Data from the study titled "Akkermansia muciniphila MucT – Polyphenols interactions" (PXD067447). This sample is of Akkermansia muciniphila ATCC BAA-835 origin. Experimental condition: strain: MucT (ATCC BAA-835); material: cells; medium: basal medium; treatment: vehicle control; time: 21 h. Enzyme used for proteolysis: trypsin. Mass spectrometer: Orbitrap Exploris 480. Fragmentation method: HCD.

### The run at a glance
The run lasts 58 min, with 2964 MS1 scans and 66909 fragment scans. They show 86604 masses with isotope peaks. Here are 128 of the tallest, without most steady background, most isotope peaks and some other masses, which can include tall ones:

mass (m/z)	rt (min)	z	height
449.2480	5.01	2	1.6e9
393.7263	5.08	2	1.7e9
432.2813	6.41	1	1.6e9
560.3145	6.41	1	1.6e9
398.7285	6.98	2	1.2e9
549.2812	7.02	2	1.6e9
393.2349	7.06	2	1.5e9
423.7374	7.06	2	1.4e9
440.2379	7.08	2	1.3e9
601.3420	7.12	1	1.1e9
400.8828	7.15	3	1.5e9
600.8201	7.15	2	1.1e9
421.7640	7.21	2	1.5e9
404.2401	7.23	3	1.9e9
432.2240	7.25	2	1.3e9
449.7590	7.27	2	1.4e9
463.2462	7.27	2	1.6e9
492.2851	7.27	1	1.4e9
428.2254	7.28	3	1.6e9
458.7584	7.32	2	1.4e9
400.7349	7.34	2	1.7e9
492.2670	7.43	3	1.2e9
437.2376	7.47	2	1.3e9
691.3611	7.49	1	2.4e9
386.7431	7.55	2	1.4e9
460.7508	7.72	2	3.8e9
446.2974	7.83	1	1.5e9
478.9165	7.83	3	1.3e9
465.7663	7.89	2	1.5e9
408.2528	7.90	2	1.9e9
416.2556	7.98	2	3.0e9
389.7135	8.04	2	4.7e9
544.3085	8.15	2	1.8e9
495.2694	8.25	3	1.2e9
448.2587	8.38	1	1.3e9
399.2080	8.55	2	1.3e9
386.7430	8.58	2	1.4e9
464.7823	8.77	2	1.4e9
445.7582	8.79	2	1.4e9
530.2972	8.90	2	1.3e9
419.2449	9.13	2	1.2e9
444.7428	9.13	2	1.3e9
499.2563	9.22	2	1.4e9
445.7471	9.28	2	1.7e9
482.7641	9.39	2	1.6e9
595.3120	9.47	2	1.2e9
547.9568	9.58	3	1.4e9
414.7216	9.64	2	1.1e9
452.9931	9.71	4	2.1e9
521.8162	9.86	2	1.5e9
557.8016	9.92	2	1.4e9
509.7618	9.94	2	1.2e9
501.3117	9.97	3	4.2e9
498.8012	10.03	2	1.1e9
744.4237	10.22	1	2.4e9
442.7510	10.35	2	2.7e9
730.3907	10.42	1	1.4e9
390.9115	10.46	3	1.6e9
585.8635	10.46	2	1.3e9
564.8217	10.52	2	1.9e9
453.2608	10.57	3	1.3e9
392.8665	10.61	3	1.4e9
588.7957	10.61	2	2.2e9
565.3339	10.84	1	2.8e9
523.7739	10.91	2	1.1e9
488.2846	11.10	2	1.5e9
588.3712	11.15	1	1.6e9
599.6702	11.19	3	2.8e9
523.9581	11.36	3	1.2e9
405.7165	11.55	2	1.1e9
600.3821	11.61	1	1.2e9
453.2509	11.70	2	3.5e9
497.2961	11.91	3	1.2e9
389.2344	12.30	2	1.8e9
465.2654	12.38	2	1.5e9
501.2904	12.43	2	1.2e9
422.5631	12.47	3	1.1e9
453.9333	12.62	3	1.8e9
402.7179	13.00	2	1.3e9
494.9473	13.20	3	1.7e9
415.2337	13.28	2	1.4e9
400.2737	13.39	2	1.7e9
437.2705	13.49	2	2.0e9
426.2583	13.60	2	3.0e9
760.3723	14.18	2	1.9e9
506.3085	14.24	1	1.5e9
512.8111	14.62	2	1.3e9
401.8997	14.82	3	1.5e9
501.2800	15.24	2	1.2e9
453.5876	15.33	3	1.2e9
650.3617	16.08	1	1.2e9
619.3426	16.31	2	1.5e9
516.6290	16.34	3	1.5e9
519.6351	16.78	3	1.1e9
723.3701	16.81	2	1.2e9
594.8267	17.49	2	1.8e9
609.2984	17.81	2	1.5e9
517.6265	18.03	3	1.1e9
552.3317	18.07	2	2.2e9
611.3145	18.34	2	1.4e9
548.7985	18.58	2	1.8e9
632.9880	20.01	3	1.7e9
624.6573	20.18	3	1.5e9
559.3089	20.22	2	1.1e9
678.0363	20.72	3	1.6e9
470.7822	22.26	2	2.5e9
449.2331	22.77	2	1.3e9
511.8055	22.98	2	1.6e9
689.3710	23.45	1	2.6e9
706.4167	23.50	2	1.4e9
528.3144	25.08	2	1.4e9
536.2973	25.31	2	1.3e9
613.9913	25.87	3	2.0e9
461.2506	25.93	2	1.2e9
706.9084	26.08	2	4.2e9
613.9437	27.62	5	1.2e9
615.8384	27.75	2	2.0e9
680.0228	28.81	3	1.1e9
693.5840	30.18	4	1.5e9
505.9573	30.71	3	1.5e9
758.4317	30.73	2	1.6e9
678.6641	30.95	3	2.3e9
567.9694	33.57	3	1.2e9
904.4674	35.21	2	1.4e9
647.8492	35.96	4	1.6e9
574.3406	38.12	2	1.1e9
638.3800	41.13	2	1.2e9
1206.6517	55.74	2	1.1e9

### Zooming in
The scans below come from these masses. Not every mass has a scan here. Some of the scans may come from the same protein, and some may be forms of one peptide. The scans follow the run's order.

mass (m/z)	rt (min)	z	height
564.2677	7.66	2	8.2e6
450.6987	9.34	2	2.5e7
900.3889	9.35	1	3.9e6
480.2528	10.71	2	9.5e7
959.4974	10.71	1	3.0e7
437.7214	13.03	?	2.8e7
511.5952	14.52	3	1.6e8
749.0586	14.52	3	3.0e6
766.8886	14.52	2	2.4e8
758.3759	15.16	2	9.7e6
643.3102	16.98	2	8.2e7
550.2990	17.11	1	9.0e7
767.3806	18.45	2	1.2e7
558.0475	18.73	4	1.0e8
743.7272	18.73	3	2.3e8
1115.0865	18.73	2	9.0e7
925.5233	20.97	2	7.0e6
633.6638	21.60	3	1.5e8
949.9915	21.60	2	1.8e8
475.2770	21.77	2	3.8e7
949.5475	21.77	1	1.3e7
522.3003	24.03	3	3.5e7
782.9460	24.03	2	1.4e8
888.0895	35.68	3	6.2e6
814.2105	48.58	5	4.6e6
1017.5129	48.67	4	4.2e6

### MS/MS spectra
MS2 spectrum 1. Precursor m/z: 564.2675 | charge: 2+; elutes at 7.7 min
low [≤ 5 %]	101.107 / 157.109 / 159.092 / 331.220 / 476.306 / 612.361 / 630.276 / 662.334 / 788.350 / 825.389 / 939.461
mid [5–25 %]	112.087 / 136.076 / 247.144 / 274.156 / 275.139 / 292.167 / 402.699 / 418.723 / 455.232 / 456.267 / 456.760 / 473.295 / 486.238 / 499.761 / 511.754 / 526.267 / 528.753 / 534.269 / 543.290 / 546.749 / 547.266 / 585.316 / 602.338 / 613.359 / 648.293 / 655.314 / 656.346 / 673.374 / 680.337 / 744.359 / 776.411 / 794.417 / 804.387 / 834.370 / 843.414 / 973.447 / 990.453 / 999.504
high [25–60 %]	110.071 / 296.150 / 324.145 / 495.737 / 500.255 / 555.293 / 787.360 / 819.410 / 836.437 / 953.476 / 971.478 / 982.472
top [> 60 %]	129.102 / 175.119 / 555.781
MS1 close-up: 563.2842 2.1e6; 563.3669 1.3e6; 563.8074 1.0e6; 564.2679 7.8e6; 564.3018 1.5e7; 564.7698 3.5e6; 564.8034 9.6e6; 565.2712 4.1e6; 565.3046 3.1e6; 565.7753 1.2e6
Peptide call: HWGAGNC(pam)RR - 0.55
From: exo-alpha-sialidase (Amuc_0625, B2UPI5), if the peptide is right
Peak annotations: [(110.071, "immonium H"), (112.087, "immonium R-NH3"), (157.109, "y1-H2O"), (159.092, "immonium W"), (175.119, "y1"), (296.150, "a2"), (324.145, "b2"), (331.220, "y2"), (402.699, "y7^2"), (495.737, "y8^2"), (787.360, "y7-NH3"), (804.387, "y7"), (973.447, "y8-NH3")]

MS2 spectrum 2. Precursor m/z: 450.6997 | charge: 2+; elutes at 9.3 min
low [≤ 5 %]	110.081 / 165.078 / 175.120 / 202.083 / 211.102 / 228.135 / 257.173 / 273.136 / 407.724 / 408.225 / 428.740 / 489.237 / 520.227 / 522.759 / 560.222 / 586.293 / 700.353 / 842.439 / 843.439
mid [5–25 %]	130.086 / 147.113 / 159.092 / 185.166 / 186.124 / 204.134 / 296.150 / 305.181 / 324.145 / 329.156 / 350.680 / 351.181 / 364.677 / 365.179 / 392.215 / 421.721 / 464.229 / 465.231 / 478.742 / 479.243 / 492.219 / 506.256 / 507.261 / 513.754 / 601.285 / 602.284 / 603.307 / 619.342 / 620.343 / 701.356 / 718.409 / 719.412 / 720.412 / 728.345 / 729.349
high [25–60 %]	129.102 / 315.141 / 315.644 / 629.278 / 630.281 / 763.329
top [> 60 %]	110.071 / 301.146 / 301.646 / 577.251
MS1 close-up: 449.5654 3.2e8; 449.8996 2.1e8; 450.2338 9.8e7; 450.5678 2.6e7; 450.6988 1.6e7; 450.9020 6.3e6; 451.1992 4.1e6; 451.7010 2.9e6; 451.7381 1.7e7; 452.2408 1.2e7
Peptide call: HWGAGNCR - 0.98
From: exo-alpha-sialidase (Amuc_0625, B2UPI5)
Peak annotations: [(110.071, "immonium H"), (159.092, "immonium W"), (175.120, "y1"), (296.150, "a2"), (324.145, "b2"), (520.227, "y5"), (560.222, "y6-NH3"), (577.251, "y6"), (763.329, "y7")]
Looks chimeric with: GRDYHVINSTGK [z=3] - y1 147.113, y2 204.134, y3 305.181, b3 329.156, y4 392.215, b4 492.219, y5 506.256, y6 619.342, b5 629.278, y7 718.409, b6 728.345

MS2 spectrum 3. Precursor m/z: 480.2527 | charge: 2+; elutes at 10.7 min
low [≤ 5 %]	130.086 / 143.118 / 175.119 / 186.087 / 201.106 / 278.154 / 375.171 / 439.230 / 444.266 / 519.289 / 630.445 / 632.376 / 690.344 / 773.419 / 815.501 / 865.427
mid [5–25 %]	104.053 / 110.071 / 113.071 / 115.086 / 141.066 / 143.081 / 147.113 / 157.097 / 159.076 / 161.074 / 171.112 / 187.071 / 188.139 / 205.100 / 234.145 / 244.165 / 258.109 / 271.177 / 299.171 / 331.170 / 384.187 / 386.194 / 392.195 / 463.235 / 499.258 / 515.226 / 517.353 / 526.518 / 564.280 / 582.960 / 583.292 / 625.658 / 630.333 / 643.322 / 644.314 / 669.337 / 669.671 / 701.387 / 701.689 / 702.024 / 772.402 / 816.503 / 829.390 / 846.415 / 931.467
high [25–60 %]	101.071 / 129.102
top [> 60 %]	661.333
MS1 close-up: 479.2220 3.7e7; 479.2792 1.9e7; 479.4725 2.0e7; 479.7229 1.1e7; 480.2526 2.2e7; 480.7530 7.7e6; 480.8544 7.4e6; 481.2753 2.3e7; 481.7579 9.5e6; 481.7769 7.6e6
Peptide call: LGQPTANMK - 0.99
From: exo-alpha-sialidase (Amuc_0625, B2UPI5)
Peak annotations: [(101.071, "immonium Q"), (104.053, "immonium M"), (129.102, "y1-H2O"), (130.086, "y1-NH3"), (143.118, "a2"), (147.113, "y1"), (171.112, "b2"), (271.177, "a3"), (278.154, "y2"), (299.171, "b3"), (331.170, "y6^2"), (375.171, "y3-NH3"), (384.187, "internal-GQPT"), (386.194, "y7-H2O^2"), (392.195, "y3"), (463.235, "y4"), (515.226, "internal-PTANM"), (564.280, "y5"), (643.322, "y6-H2O"), (644.314, "y6-NH3"), (661.333, "y6"), (829.390, "y8-NH3"), (846.415, "y8")]

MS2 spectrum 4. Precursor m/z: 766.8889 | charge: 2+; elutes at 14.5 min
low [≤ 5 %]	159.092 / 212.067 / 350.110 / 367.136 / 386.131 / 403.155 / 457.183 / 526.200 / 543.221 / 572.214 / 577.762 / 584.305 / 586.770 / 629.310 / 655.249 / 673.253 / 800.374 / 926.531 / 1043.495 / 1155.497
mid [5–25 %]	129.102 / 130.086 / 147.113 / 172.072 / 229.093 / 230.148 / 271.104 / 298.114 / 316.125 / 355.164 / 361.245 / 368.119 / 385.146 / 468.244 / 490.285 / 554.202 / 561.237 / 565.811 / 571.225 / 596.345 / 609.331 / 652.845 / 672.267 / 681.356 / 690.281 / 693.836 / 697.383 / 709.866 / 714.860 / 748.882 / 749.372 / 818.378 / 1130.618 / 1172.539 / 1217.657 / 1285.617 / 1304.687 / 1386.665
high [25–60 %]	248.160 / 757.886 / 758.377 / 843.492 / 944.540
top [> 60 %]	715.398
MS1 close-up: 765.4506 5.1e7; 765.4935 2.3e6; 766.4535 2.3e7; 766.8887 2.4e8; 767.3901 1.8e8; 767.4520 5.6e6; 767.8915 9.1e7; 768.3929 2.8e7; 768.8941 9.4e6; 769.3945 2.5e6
Peptide call: NGGSSWTKPQEITK - 0.99
From: exo-alpha-sialidase (Amuc_0625, B2UPI5)
Peak annotations: [(129.102, "y1-H2O"), (130.086, "y1-NH3"), (147.113, "y1"), (159.092, "immonium W"), (172.072, "b2"), (212.067, "b3-NH3"), (229.093, "b3"), (230.148, "y2-H2O"), (248.160, "y2"), (298.114, "b4-H2O"), (316.125, "b4"), (355.164, "internal-PQE"), (361.245, "y3"), (385.146, "b5-H2O"), (386.131, "b5-NH3"), (403.155, "b5"), (468.244, "internal-PQEI"), (490.285, "y4"), (565.811, "y9^2"), (571.225, "b6-H2O"), (572.214, "b6-NH3"), (577.762, "b11-H2O^2"), (586.770, "b11^2"), (609.331, "y10^2"), (652.845, "y11^2"), (672.267, "b7-H2O"), (673.253, "b7-NH3"), (681.356, "y12^2"), (690.281, "b7"), (693.836, "b13^2"), (697.383, "y6-H2O"), (709.866, "y13^2"), (715.398, "y6"), (757.886, "parent-H2O^2"), (758.377, "parent-NH3^2"), (800.374, "b8-H2O"), (818.378, "b8"), (843.492, "y7"), (926.531, "y8-H2O"), (944.540, "y8"), (1043.495, "b10"), (1130.618, "y9"), (1155.497, "b11-NH3"), (1172.539, "b11"), (1217.657, "y10"), (1285.617, "b12"), (1304.687, "y11"), (1386.665, "b13")]

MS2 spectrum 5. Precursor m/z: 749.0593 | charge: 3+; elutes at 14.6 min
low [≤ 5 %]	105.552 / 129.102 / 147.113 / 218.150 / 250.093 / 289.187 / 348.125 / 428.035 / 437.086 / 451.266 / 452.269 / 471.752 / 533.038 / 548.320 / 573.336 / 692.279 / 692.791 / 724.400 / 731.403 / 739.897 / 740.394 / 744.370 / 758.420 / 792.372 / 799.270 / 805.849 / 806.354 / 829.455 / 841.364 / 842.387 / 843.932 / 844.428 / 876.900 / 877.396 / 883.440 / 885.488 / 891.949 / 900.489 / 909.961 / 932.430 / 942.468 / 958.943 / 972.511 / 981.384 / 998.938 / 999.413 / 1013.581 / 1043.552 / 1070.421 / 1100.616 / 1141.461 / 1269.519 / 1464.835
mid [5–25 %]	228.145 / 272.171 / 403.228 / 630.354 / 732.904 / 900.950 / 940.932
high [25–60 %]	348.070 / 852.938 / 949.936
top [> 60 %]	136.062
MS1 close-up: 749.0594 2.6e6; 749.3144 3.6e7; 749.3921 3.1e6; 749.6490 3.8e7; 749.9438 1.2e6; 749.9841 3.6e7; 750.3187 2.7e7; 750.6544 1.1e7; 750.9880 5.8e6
Peptide call: TTKRPSGVDIM(ox)ASGPNAGTQLK - 0.90
From: exo-alpha-sialidase (Amuc_0625, B2UPI5)
Peak annotations: [(129.102, "y1-H2O"), (147.113, "y1"), (471.752, "b9^2"), (731.403, "y7"), (885.488, "y9"), (972.511, "y10"), (1043.552, "y11")]

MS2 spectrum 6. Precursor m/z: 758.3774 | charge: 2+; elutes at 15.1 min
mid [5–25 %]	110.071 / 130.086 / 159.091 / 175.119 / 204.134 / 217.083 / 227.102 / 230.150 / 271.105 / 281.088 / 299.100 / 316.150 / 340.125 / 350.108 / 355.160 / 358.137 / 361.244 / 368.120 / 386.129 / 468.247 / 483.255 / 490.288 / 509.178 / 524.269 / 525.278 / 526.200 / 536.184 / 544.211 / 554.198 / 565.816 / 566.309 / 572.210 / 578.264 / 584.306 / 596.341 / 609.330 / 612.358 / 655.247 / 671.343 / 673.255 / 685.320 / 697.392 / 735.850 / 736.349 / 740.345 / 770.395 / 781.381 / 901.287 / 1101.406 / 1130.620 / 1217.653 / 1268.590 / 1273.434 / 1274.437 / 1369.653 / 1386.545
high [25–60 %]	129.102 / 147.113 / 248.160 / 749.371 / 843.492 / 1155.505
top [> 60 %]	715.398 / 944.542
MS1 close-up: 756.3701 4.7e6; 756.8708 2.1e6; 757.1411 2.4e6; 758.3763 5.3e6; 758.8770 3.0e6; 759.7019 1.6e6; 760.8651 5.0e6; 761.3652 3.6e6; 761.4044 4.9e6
Against scan 4, this peptide measures about 17.02 Da lighter. The peaks in common include scan 4's y4, y6, y7, y8, y9, y9^2, y10 and y10^2. Moved by the same mass: that scan's b4 to 299.100, b5 to 386.129, b7 to 673.255, b11 to 1155.505, b12 to 1268.590.
Peptide call: N(-nh3)GGSSWTKPQEITK - 0.70
From: exo-alpha-sialidase (Amuc_0625, B2UPI5), if the peptide is right
Peak annotations: [(129.102, "y1-H2O"), (130.086, "y1-NH3"), (147.113, "y1"), (159.091, "immonium W"), (230.150, "y2-H2O"), (248.160, "y2"), (271.105, "a4"), (281.088, "b4-H2O"), (299.100, "b4"), (355.160, "internal-PQE"), (358.137, "a5"), (361.244, "y3"), (368.120, "b5-H2O"), (386.129, "b5"), (468.247, "internal-PQEI"), (483.255, "internal-KPQE"), (490.288, "y4"), (554.198, "b6-H2O"), (565.816, "y9^2"), (572.210, "b6"), (609.330, "y10^2"), (655.247, "b7-H2O"), (673.255, "b7"), (685.320, "b13^2"), (697.392, "y6-H2O"), (715.398, "y6"), (749.371, "parent-H2O^2"), (843.492, "y7"), (944.542, "y8"), (1130.620, "y9"), (1155.505, "b11"), (1217.653, "y10"), (1268.590, "b12")]

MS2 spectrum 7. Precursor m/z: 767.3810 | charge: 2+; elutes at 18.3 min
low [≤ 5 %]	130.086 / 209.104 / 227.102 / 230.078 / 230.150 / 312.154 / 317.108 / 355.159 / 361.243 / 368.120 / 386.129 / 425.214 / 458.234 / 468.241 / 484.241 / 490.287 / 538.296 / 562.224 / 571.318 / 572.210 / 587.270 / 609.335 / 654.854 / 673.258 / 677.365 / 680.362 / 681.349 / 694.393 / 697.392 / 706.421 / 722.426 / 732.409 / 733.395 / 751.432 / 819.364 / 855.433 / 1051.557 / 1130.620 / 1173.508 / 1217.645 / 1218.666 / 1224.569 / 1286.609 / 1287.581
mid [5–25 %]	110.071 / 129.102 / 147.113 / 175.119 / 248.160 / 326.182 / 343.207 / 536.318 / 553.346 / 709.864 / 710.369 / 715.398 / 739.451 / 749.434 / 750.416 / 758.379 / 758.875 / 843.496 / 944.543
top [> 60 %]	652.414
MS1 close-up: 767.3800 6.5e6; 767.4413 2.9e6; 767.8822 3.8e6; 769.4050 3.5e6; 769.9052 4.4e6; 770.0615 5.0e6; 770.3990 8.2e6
Relative to scan 4, this peptide measures about 0.98 Da heavier. Shared peaks include scan 4's y6, y7, y8, y9, y10, y10^2, y12^2 and y13^2. Shifted by that mass, divided by the ion's charge: that scan's b3 to 230.078, b4 to 317.108, b8 to 819.364, b11 to 1173.508, b11^2 to 587.270.
Peptide call: N(deam)GGSSWTKPQEITK - 0.99
From: exo-alpha-sialidase (Amuc_0625, B2UPI5)
Peak annotations: [(129.102, "y1-H2O"), (130.086, "y1-NH3"), (147.113, "y1"), (230.078, "b3"), (230.150, "y2-H2O"), (248.160, "y2"), (317.108, "b4"), (355.159, "internal-PQE"), (361.243, "y3"), (386.129, "b5-H2O"), (468.241, "internal-PQEI"), (490.287, "y4"), (572.210, "b6-H2O"), (587.270, "b11^2"), (609.335, "y10^2"), (673.258, "b7-H2O"), (681.349, "y12^2"), (697.392, "y6-H2O"), (709.864, "y13^2"), (710.369, "y13^2 isotope"), (715.398, "y6"), (758.379, "parent-H2O^2"), (758.875, "parent-NH3^2"), (819.364, "b8"), (843.496, "y7"), (944.543, "y8"), (1130.620, "y9"), (1173.508, "b11"), (1217.645, "y10"), (1286.609, "b12")]

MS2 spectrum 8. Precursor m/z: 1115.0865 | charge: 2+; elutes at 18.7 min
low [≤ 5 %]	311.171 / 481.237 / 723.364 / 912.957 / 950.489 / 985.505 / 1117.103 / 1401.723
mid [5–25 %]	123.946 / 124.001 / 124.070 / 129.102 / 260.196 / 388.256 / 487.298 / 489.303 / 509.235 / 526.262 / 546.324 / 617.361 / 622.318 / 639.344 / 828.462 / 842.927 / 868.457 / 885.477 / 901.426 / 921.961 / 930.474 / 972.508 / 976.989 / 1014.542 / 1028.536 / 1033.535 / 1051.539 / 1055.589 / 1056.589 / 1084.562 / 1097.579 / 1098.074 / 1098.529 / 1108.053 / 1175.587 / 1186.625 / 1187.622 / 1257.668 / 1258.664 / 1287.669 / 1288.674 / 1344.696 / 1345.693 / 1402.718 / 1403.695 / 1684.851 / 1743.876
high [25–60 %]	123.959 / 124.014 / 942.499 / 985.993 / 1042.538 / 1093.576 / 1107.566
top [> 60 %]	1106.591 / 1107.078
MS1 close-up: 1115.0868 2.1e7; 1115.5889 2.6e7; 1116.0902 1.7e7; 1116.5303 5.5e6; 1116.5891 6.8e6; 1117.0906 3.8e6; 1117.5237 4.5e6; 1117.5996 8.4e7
Peptide call: TTKRPSGVDIMASGPNAGTQLK - 0.99
From: exo-alpha-sialidase (Amuc_0625, B2UPI5)
Peak annotations: [(129.102, "y1-H2O"), (260.196, "y2"), (388.256, "y3"), (487.298, "b4"), (489.303, "y4"), (546.324, "y5"), (617.361, "y6"), (828.462, "y8"), (868.457, "y9-NH3"), (885.477, "y9"), (912.957, "b19-NH3^2"), (942.499, "b9"), (972.508, "y10"), (976.989, "b20-NH3^2"), (985.505, "b20^2"), (1033.535, "b21-NH3^2"), (1055.589, "b10"), (1106.591, "parent-NH3^2"), (1186.625, "b11"), (1187.622, "b11 isotope"), (1257.668, "b12"), (1258.664, "b12 isotope"), (1287.669, "y13"), (1344.696, "b13"), (1401.723, "b14"), (1402.718, "y14")]

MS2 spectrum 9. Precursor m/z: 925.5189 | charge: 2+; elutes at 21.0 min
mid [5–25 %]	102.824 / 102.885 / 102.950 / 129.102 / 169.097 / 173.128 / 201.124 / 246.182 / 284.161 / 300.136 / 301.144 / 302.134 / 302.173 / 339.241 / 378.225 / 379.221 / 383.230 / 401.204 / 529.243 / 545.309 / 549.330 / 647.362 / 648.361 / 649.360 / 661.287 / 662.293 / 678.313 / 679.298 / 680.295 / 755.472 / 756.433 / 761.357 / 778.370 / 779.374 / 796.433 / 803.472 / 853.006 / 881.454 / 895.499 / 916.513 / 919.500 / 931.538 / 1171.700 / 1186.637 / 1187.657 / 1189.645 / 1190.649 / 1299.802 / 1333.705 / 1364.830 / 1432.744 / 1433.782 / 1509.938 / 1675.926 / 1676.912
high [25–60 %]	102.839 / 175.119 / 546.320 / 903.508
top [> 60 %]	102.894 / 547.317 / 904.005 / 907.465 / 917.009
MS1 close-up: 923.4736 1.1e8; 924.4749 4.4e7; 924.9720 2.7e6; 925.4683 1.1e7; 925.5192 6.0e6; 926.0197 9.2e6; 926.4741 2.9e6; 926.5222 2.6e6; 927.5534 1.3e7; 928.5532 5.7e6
Peptide call: TVTVVFQRYPAGVKER - 0.90
From: exo-alpha-sialidase (Amuc_0625, B2UPI5)
Peak annotations: [(173.128, "a2"), (175.119, "y1"), (201.124, "b2"), (284.161, "b3-H2O"), (302.173, "b3"), (383.230, "b4-H2O"), (756.433, "y7"), (916.513, "parent-H2O^2"), (917.009, "parent-NH3^2"), (919.500, "y8"), (931.538, "b8"), (1186.637, "y10-NH3"), (1333.705, "y11-NH3"), (1675.926, "b15")]

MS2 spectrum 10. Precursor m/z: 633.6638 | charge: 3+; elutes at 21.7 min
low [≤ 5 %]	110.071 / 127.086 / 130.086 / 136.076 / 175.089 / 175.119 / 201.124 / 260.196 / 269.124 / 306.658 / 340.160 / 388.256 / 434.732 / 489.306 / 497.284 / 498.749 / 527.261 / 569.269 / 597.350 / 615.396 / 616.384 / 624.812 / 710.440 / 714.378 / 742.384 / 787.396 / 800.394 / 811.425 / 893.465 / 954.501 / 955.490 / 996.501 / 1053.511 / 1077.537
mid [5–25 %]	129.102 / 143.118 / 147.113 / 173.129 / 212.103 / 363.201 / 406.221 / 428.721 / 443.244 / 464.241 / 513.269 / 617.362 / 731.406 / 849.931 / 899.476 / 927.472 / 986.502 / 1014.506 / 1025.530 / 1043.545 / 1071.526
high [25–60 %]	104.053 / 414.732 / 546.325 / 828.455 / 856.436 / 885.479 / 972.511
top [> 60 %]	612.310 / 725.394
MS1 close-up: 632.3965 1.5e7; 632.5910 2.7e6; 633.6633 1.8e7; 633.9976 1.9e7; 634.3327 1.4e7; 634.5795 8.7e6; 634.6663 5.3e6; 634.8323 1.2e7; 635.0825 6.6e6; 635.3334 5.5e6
Compared with scan 8, the neutral mass is about 330.19 Da lighter. Recurring here: scan 8's y2, y3, y4, y5, y6, y8, y9 and y10. Shifted by that mass: that scan's b9 to 612.310 (b6 here), b10 to 725.394 (b7 here), b11 to 856.436 (b8 here), b12 to 927.472 (b9 here), b13 to 1014.506 (b10 here).
Peptide call: RPSGVDIMASGPNAGTQLK - 0.99
From: exo-alpha-sialidase (Amuc_0625, B2UPI5)
Peak annotations: [(104.053, "immonium M"), (129.102, "y1-H2O"), (130.086, "y1-NH3"), (147.113, "y1"), (212.103, "internal-PN"), (260.196, "y2"), (269.124, "internal-GPN"), (306.658, "b6^2"), (340.160, "internal-GPNA"), (363.201, "b7^2"), (388.256, "y3"), (406.221, "y8-NH3^2"), (414.732, "y8^2"), (428.721, "b8^2"), (434.732, "y9-NH3^2"), (443.244, "y9^2"), (464.241, "b9^2"), (489.306, "y4"), (497.284, "b5"), (498.749, "b10-H2O^2"), (513.269, "y11-H2O^2"), (527.261, "b11-H2O^2"), (546.325, "y5"), (569.269, "internal-PNAGTQ"), (612.310, "b6"), (617.362, "y6"), (714.378, "y7-NH3"), (725.394, "b7"), (731.406, "y7"), (742.384, "y15-H2O^2"), (811.425, "y8-NH3"), (828.455, "y8"), (856.436, "b8"), (885.479, "y9"), (899.476, "a9"), (927.472, "b9"), (954.501, "y10-H2O"), (955.490, "y10-NH3"), (972.511, "y10"), (996.501, "b10-H2O"), (1014.506, "b10"), (1025.530, "y11-H2O"), (1043.545, "y11"), (1053.511, "b11-H2O"), (1071.526, "b11")]

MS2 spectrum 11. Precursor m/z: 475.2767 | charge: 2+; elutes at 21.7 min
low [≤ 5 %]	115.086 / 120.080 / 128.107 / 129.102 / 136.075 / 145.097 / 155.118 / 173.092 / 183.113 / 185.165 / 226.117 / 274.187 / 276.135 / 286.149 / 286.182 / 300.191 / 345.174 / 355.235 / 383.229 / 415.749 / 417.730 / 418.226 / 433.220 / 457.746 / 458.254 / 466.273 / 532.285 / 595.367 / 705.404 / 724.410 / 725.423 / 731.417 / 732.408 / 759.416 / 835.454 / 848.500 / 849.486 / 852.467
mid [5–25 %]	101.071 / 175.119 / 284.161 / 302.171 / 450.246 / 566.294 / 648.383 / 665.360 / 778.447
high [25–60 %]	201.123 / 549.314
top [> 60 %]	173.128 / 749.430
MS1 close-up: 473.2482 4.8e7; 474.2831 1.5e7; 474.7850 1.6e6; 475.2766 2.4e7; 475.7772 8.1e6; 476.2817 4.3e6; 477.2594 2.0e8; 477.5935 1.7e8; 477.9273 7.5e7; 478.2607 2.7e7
Compared with scan 9, the neutral mass is about 900.48 Da lighter. The peaks in common include that scan's b2, b3 and y1.
Peptide call: TVTVVFQR - 0.99
From: exo-alpha-sialidase (Amuc_0625, B2UPI5)
Peak annotations: [(101.071, "immonium Q"), (120.080, "immonium F"), (173.128, "a2"), (175.119, "y1"), (183.113, "b2-H2O"), (201.123, "b2"), (276.135, "internal-FQ"), (284.161, "b3-H2O"), (286.149, "y2-NH3"), (300.191, "internal-VTV"), (302.171, "b3"), (383.229, "b4-H2O"), (415.749, "y7-H2O^2"), (433.220, "y3-NH3"), (450.246, "y3"), (466.273, "parent-H2O^2"), (532.285, "y4-NH3"), (549.314, "y4"), (648.383, "y5"), (731.417, "y6-H2O"), (732.408, "y6-NH3"), (749.430, "y6"), (848.500, "y7")]

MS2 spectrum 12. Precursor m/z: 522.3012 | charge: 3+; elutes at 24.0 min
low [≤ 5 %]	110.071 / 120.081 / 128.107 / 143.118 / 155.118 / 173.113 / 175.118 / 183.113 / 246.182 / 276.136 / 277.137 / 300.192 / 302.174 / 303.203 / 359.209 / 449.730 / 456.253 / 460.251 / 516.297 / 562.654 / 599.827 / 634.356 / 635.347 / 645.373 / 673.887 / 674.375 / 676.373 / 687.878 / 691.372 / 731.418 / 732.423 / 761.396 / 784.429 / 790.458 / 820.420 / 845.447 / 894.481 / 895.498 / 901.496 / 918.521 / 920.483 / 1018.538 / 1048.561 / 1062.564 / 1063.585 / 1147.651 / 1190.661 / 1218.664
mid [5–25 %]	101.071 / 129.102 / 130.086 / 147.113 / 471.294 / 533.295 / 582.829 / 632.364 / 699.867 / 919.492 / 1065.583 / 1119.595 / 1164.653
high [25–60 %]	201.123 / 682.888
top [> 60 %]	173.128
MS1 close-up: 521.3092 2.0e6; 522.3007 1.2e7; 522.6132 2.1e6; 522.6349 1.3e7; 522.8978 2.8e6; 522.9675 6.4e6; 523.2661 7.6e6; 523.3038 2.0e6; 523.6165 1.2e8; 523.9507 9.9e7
Compared with scan 9, the neutral mass is about 285.14 Da lighter. The peaks in common include scan 9's b2 and b3. Moved by the same mass: that scan's y7 to 471.294 (y5 here), y8 to 634.356 (y6 here).
Peptide call: TVTVVFQRYPAGVK - 0.99
From: exo-alpha-sialidase (Amuc_0625, B2UPI5)
Peak annotations: [(101.071, "immonium Q"), (120.081, "immonium F"), (129.102, "y1-H2O"), (130.086, "y1-NH3"), (147.113, "y1"), (173.128, "a2"), (183.113, "b2-H2O"), (201.123, "b2"), (246.182, "y2"), (276.136, "internal-FQ"), (300.192, "internal-VTV"), (302.174, "b3"), (303.203, "y3"), (471.294, "y5"), (516.297, "parent-H2O^3"), (533.295, "y9^2"), (582.829, "y10^2"), (632.364, "y11^2"), (634.356, "y6"), (673.887, "y12-H2O^2"), (674.375, "y12-NH3^2"), (682.888, "y12^2"), (732.423, "y13^2"), (790.458, "y7"), (901.496, "y8-NH3"), (918.521, "y8"), (1048.561, "y9-NH3"), (1065.583, "y9"), (1164.653, "y10")]

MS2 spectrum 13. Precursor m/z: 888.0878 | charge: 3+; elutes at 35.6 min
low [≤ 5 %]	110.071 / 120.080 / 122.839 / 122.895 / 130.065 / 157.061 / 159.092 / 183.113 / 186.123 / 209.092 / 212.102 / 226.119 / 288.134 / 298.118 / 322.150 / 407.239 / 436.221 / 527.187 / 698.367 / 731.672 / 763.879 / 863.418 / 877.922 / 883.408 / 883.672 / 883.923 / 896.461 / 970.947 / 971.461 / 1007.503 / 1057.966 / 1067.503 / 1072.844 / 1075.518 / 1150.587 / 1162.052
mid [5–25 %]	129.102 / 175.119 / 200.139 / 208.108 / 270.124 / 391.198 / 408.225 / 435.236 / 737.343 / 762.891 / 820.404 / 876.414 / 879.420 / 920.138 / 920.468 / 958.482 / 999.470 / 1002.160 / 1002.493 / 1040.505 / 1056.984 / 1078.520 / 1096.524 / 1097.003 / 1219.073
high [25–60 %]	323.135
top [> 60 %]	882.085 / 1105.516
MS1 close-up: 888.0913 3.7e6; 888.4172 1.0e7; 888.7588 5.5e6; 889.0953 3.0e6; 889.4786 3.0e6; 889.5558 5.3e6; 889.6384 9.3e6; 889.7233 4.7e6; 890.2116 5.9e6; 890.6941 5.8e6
Peptide call: QPNIPDGWDDEKCIRNFMIQSR - 0.99
From: exo-alpha-sialidase (Amuc_0625, B2UPI5)
Peak annotations: [(120.080, "immonium F"), (159.092, "immonium W"), (175.119, "y1"), (208.108, "b2-H2O"), (209.092, "b2-NH3"), (212.102, "internal-PN"), (226.119, "b2"), (322.150, "b3-H2O"), (323.135, "b3-NH3"), (435.236, "b4-H2O"), (436.221, "b4-NH3"), (698.367, "y11^2"), (762.891, "y12^2"), (820.404, "y13^2"), (877.922, "y14^2"), (882.085, "parent-H2O^3"), (999.470, "y16^2"), (1056.984, "y17^2"), (1097.003, "y18-NH3^2"), (1105.516, "y18^2"), (1162.052, "y19^2"), (1219.073, "y20^2")]

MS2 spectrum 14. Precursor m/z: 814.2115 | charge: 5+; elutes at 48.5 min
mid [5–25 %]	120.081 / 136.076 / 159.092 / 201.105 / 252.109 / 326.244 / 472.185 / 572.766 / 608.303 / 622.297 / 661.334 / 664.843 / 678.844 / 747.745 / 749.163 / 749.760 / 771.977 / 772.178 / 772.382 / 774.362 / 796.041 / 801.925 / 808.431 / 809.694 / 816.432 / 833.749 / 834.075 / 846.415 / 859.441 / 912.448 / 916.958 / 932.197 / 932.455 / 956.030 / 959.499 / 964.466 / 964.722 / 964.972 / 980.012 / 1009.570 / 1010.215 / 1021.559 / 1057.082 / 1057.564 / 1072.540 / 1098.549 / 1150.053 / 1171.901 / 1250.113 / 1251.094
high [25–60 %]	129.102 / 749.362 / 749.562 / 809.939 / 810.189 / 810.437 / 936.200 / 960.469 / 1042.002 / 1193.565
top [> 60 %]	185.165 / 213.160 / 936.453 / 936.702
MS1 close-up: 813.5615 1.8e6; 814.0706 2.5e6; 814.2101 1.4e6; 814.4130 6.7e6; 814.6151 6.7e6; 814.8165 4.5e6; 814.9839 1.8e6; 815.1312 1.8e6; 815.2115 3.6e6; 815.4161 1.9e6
Peptide call: LVIPMNEGPFGKWVISCIYSDDGGKSWKLGQPTANMK - 0.90
From: exo-alpha-sialidase (Amuc_0625, B2UPI5)
Peak annotations: [(120.081, "immonium F"), (129.102, "y1-H2O"), (136.076, "immonium Y"), (159.092, "immonium W"), (185.165, "a2"), (213.160, "b2"), (326.244, "b3"), (472.185, "internal-PMNE"), (661.334, "y6"), (749.163, "y34^5"), (749.362, "y34^5 isotope"), (749.562, "y34^5 2nd isotope"), (749.760, "y34^5 3rd isotope"), (796.041, "y22^3"), (801.925, "y15^2"), (833.749, "y23^3"), (846.415, "y8"), (859.441, "y16^2"), (916.958, "y17^2"), (959.499, "y9"), (960.469, "y18^2"), (1042.002, "y19^2"), (1150.053, "y21^2"), (1171.901, "y32^3"), (1193.565, "y22^2"), (1250.113, "y23^2")]

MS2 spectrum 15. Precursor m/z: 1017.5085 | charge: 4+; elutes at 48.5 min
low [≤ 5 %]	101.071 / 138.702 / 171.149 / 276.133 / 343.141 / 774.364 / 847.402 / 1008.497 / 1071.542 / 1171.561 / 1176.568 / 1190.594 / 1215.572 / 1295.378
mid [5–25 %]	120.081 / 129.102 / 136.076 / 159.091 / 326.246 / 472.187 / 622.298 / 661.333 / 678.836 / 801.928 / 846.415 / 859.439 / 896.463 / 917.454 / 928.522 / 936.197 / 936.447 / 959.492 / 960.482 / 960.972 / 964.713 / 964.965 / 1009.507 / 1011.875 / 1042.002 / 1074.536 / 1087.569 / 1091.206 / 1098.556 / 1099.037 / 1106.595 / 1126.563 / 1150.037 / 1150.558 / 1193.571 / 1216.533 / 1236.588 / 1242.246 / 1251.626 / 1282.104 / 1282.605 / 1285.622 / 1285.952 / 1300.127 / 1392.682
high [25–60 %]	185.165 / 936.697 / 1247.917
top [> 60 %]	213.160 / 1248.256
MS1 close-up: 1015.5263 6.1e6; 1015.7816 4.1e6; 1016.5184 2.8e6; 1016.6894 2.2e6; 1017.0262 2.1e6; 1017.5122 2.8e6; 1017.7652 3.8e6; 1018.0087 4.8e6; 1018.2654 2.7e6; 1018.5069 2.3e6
Same neutral mass as scan 14, at another charge and at about the same time. Shared peaks include that scan's y8, y9, y15^2, y16^2, y18^2, y19^2, y21^2 and y22^2.
Peptide call: LVIPMNEGPFGKWVISCIYSDDGGKSWKLGQPTANMK - 0.90
From: exo-alpha-sialidase (Amuc_0625, B2UPI5)
Peak annotations: [(101.071, "immonium Q"), (120.081, "immonium F"), (129.102, "y1-H2O"), (136.076, "immonium Y"), (159.091, "immonium W"), (185.165, "a2"), (213.160, "b2"), (326.246, "b3"), (343.141, "internal-PMN"), (472.187, "internal-PMNE"), (661.333, "y6"), (801.928, "y15^2"), (846.415, "y8"), (859.439, "y16^2"), (936.197, "y34^4"), (936.447, "y34^4 isotope"), (936.697, "y34^4 2nd isotope"), (959.492, "y9"), (960.482, "y18^2"), (1042.002, "y19^2"), (1074.536, "b19^2"), (1098.556, "b10"), (1150.037, "y21^2"), (1193.571, "y22^2"), (1215.572, "y33^3"), (1247.917, "y34^3"), (1248.256, "y34^3 isotope"), (1285.622, "y35^3"), (1285.952, "y35^3 isotope"), (1392.682, "y25^2")]

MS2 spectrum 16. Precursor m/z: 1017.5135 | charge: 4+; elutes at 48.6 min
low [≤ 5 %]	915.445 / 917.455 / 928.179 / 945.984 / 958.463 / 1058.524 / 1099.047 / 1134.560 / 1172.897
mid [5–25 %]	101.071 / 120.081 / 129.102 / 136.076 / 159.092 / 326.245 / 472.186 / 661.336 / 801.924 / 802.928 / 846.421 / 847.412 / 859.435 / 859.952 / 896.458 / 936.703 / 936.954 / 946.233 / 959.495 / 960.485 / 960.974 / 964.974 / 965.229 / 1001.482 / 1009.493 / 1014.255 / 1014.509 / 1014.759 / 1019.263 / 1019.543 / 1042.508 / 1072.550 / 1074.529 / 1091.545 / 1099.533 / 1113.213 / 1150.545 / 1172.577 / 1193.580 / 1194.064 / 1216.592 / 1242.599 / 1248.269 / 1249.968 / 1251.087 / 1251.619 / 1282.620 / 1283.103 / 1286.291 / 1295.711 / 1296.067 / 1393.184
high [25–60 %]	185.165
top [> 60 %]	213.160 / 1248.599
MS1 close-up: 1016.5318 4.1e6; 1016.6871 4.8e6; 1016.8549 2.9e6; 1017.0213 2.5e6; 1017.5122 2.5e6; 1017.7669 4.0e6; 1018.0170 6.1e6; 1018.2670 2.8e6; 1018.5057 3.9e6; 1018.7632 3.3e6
The same neutral mass as scan 14, at another charge and at about the same time. Recurring here: scan 14's b3, y6, y8, y9, y15^2, y16^2, y18^2 and y22^2.
Peptide call: LVIPMNEGPFGKWVISCIYSDDGGKSWKLGQPTANMK - 0.90
From: exo-alpha-sialidase (Amuc_0625, B2UPI5)
Peak annotations: [(101.071, "immonium Q"), (120.081, "immonium F"), (129.102, "y1-H2O"), (136.076, "immonium Y"), (159.092, "immonium W"), (185.165, "a2"), (213.160, "b2"), (326.245, "b3"), (472.186, "internal-PMNE"), (661.336, "y6"), (801.924, "y15^2"), (846.421, "y8"), (859.435, "y16^2"), (959.495, "y9"), (960.485, "y18^2"), (1074.529, "b29^3"), (1193.580, "y22^2")]

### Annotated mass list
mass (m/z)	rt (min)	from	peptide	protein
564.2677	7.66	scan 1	HWGAGNC(pam)RR (uncertain)	exo-alpha-sialidase (B2UPI5), if the peptide is right
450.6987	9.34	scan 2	HWGAGNCR	exo-alpha-sialidase (B2UPI5)
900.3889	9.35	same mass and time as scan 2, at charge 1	HWGAGNCR	exo-alpha-sialidase (B2UPI5)
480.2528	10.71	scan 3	LGQPTANMK	exo-alpha-sialidase (B2UPI5)
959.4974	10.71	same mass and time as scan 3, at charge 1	LGQPTANMK	exo-alpha-sialidase (B2UPI5)
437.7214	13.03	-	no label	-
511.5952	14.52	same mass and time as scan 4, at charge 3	NGGSSWTKPQEITK	exo-alpha-sialidase (B2UPI5)
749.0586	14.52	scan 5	TTKRPSGVDIM(ox)ASGPNAGTQLK	exo-alpha-sialidase (B2UPI5)
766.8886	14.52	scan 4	NGGSSWTKPQEITK	exo-alpha-sialidase (B2UPI5)
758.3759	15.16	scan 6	N(-nh3)GGSSWTKPQEITK (uncertain)	exo-alpha-sialidase (B2UPI5), if the peptide is right
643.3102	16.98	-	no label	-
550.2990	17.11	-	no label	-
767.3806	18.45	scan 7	N(deam)GGSSWTKPQEITK	exo-alpha-sialidase (B2UPI5)
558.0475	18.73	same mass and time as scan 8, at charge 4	TTKRPSGVDIMASGPNAGTQLK	exo-alpha-sialidase (B2UPI5)
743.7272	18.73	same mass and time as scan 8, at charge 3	TTKRPSGVDIMASGPNAGTQLK	exo-alpha-sialidase (B2UPI5)
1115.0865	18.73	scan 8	TTKRPSGVDIMASGPNAGTQLK	exo-alpha-sialidase (B2UPI5)
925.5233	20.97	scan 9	TVTVVFQRYPAGVKER	exo-alpha-sialidase (B2UPI5)
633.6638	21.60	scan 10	RPSGVDIMASGPNAGTQLK	exo-alpha-sialidase (B2UPI5)
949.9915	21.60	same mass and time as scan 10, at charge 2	RPSGVDIMASGPNAGTQLK	exo-alpha-sialidase (B2UPI5)
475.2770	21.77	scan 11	TVTVVFQR	exo-alpha-sialidase (B2UPI5)
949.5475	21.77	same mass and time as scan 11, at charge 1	TVTVVFQR	exo-alpha-sialidase (B2UPI5)
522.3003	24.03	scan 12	TVTVVFQRYPAGVK	exo-alpha-sialidase (B2UPI5)
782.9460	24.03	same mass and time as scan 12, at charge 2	TVTVVFQRYPAGVK	exo-alpha-sialidase (B2UPI5)
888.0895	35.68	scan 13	QPNIPDGWDDEKCIRNFMIQSR	exo-alpha-sialidase (B2UPI5)
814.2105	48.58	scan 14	LVIPMNEGPFGKWVISCIYSDDGGKSWKLGQPTANMK	exo-alpha-sialidase (B2UPI5)
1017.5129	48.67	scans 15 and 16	LVIPMNEGPFGKWVISCIYSDDGGKSWKLGQPTANMK	exo-alpha-sialidase (B2UPI5)

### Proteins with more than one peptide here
- Scans 2, 3, 4, 5, 7, 8, 9, 10, 11, 12, 13, 14, 15 and 16: 10 peptides of exo-alpha-sialidase (Amuc_0625, B2UPI5). These scans cover residues 135-208, 216-252 and 274-281 of its 419 residues. Scans 1 and 6 may belong here too.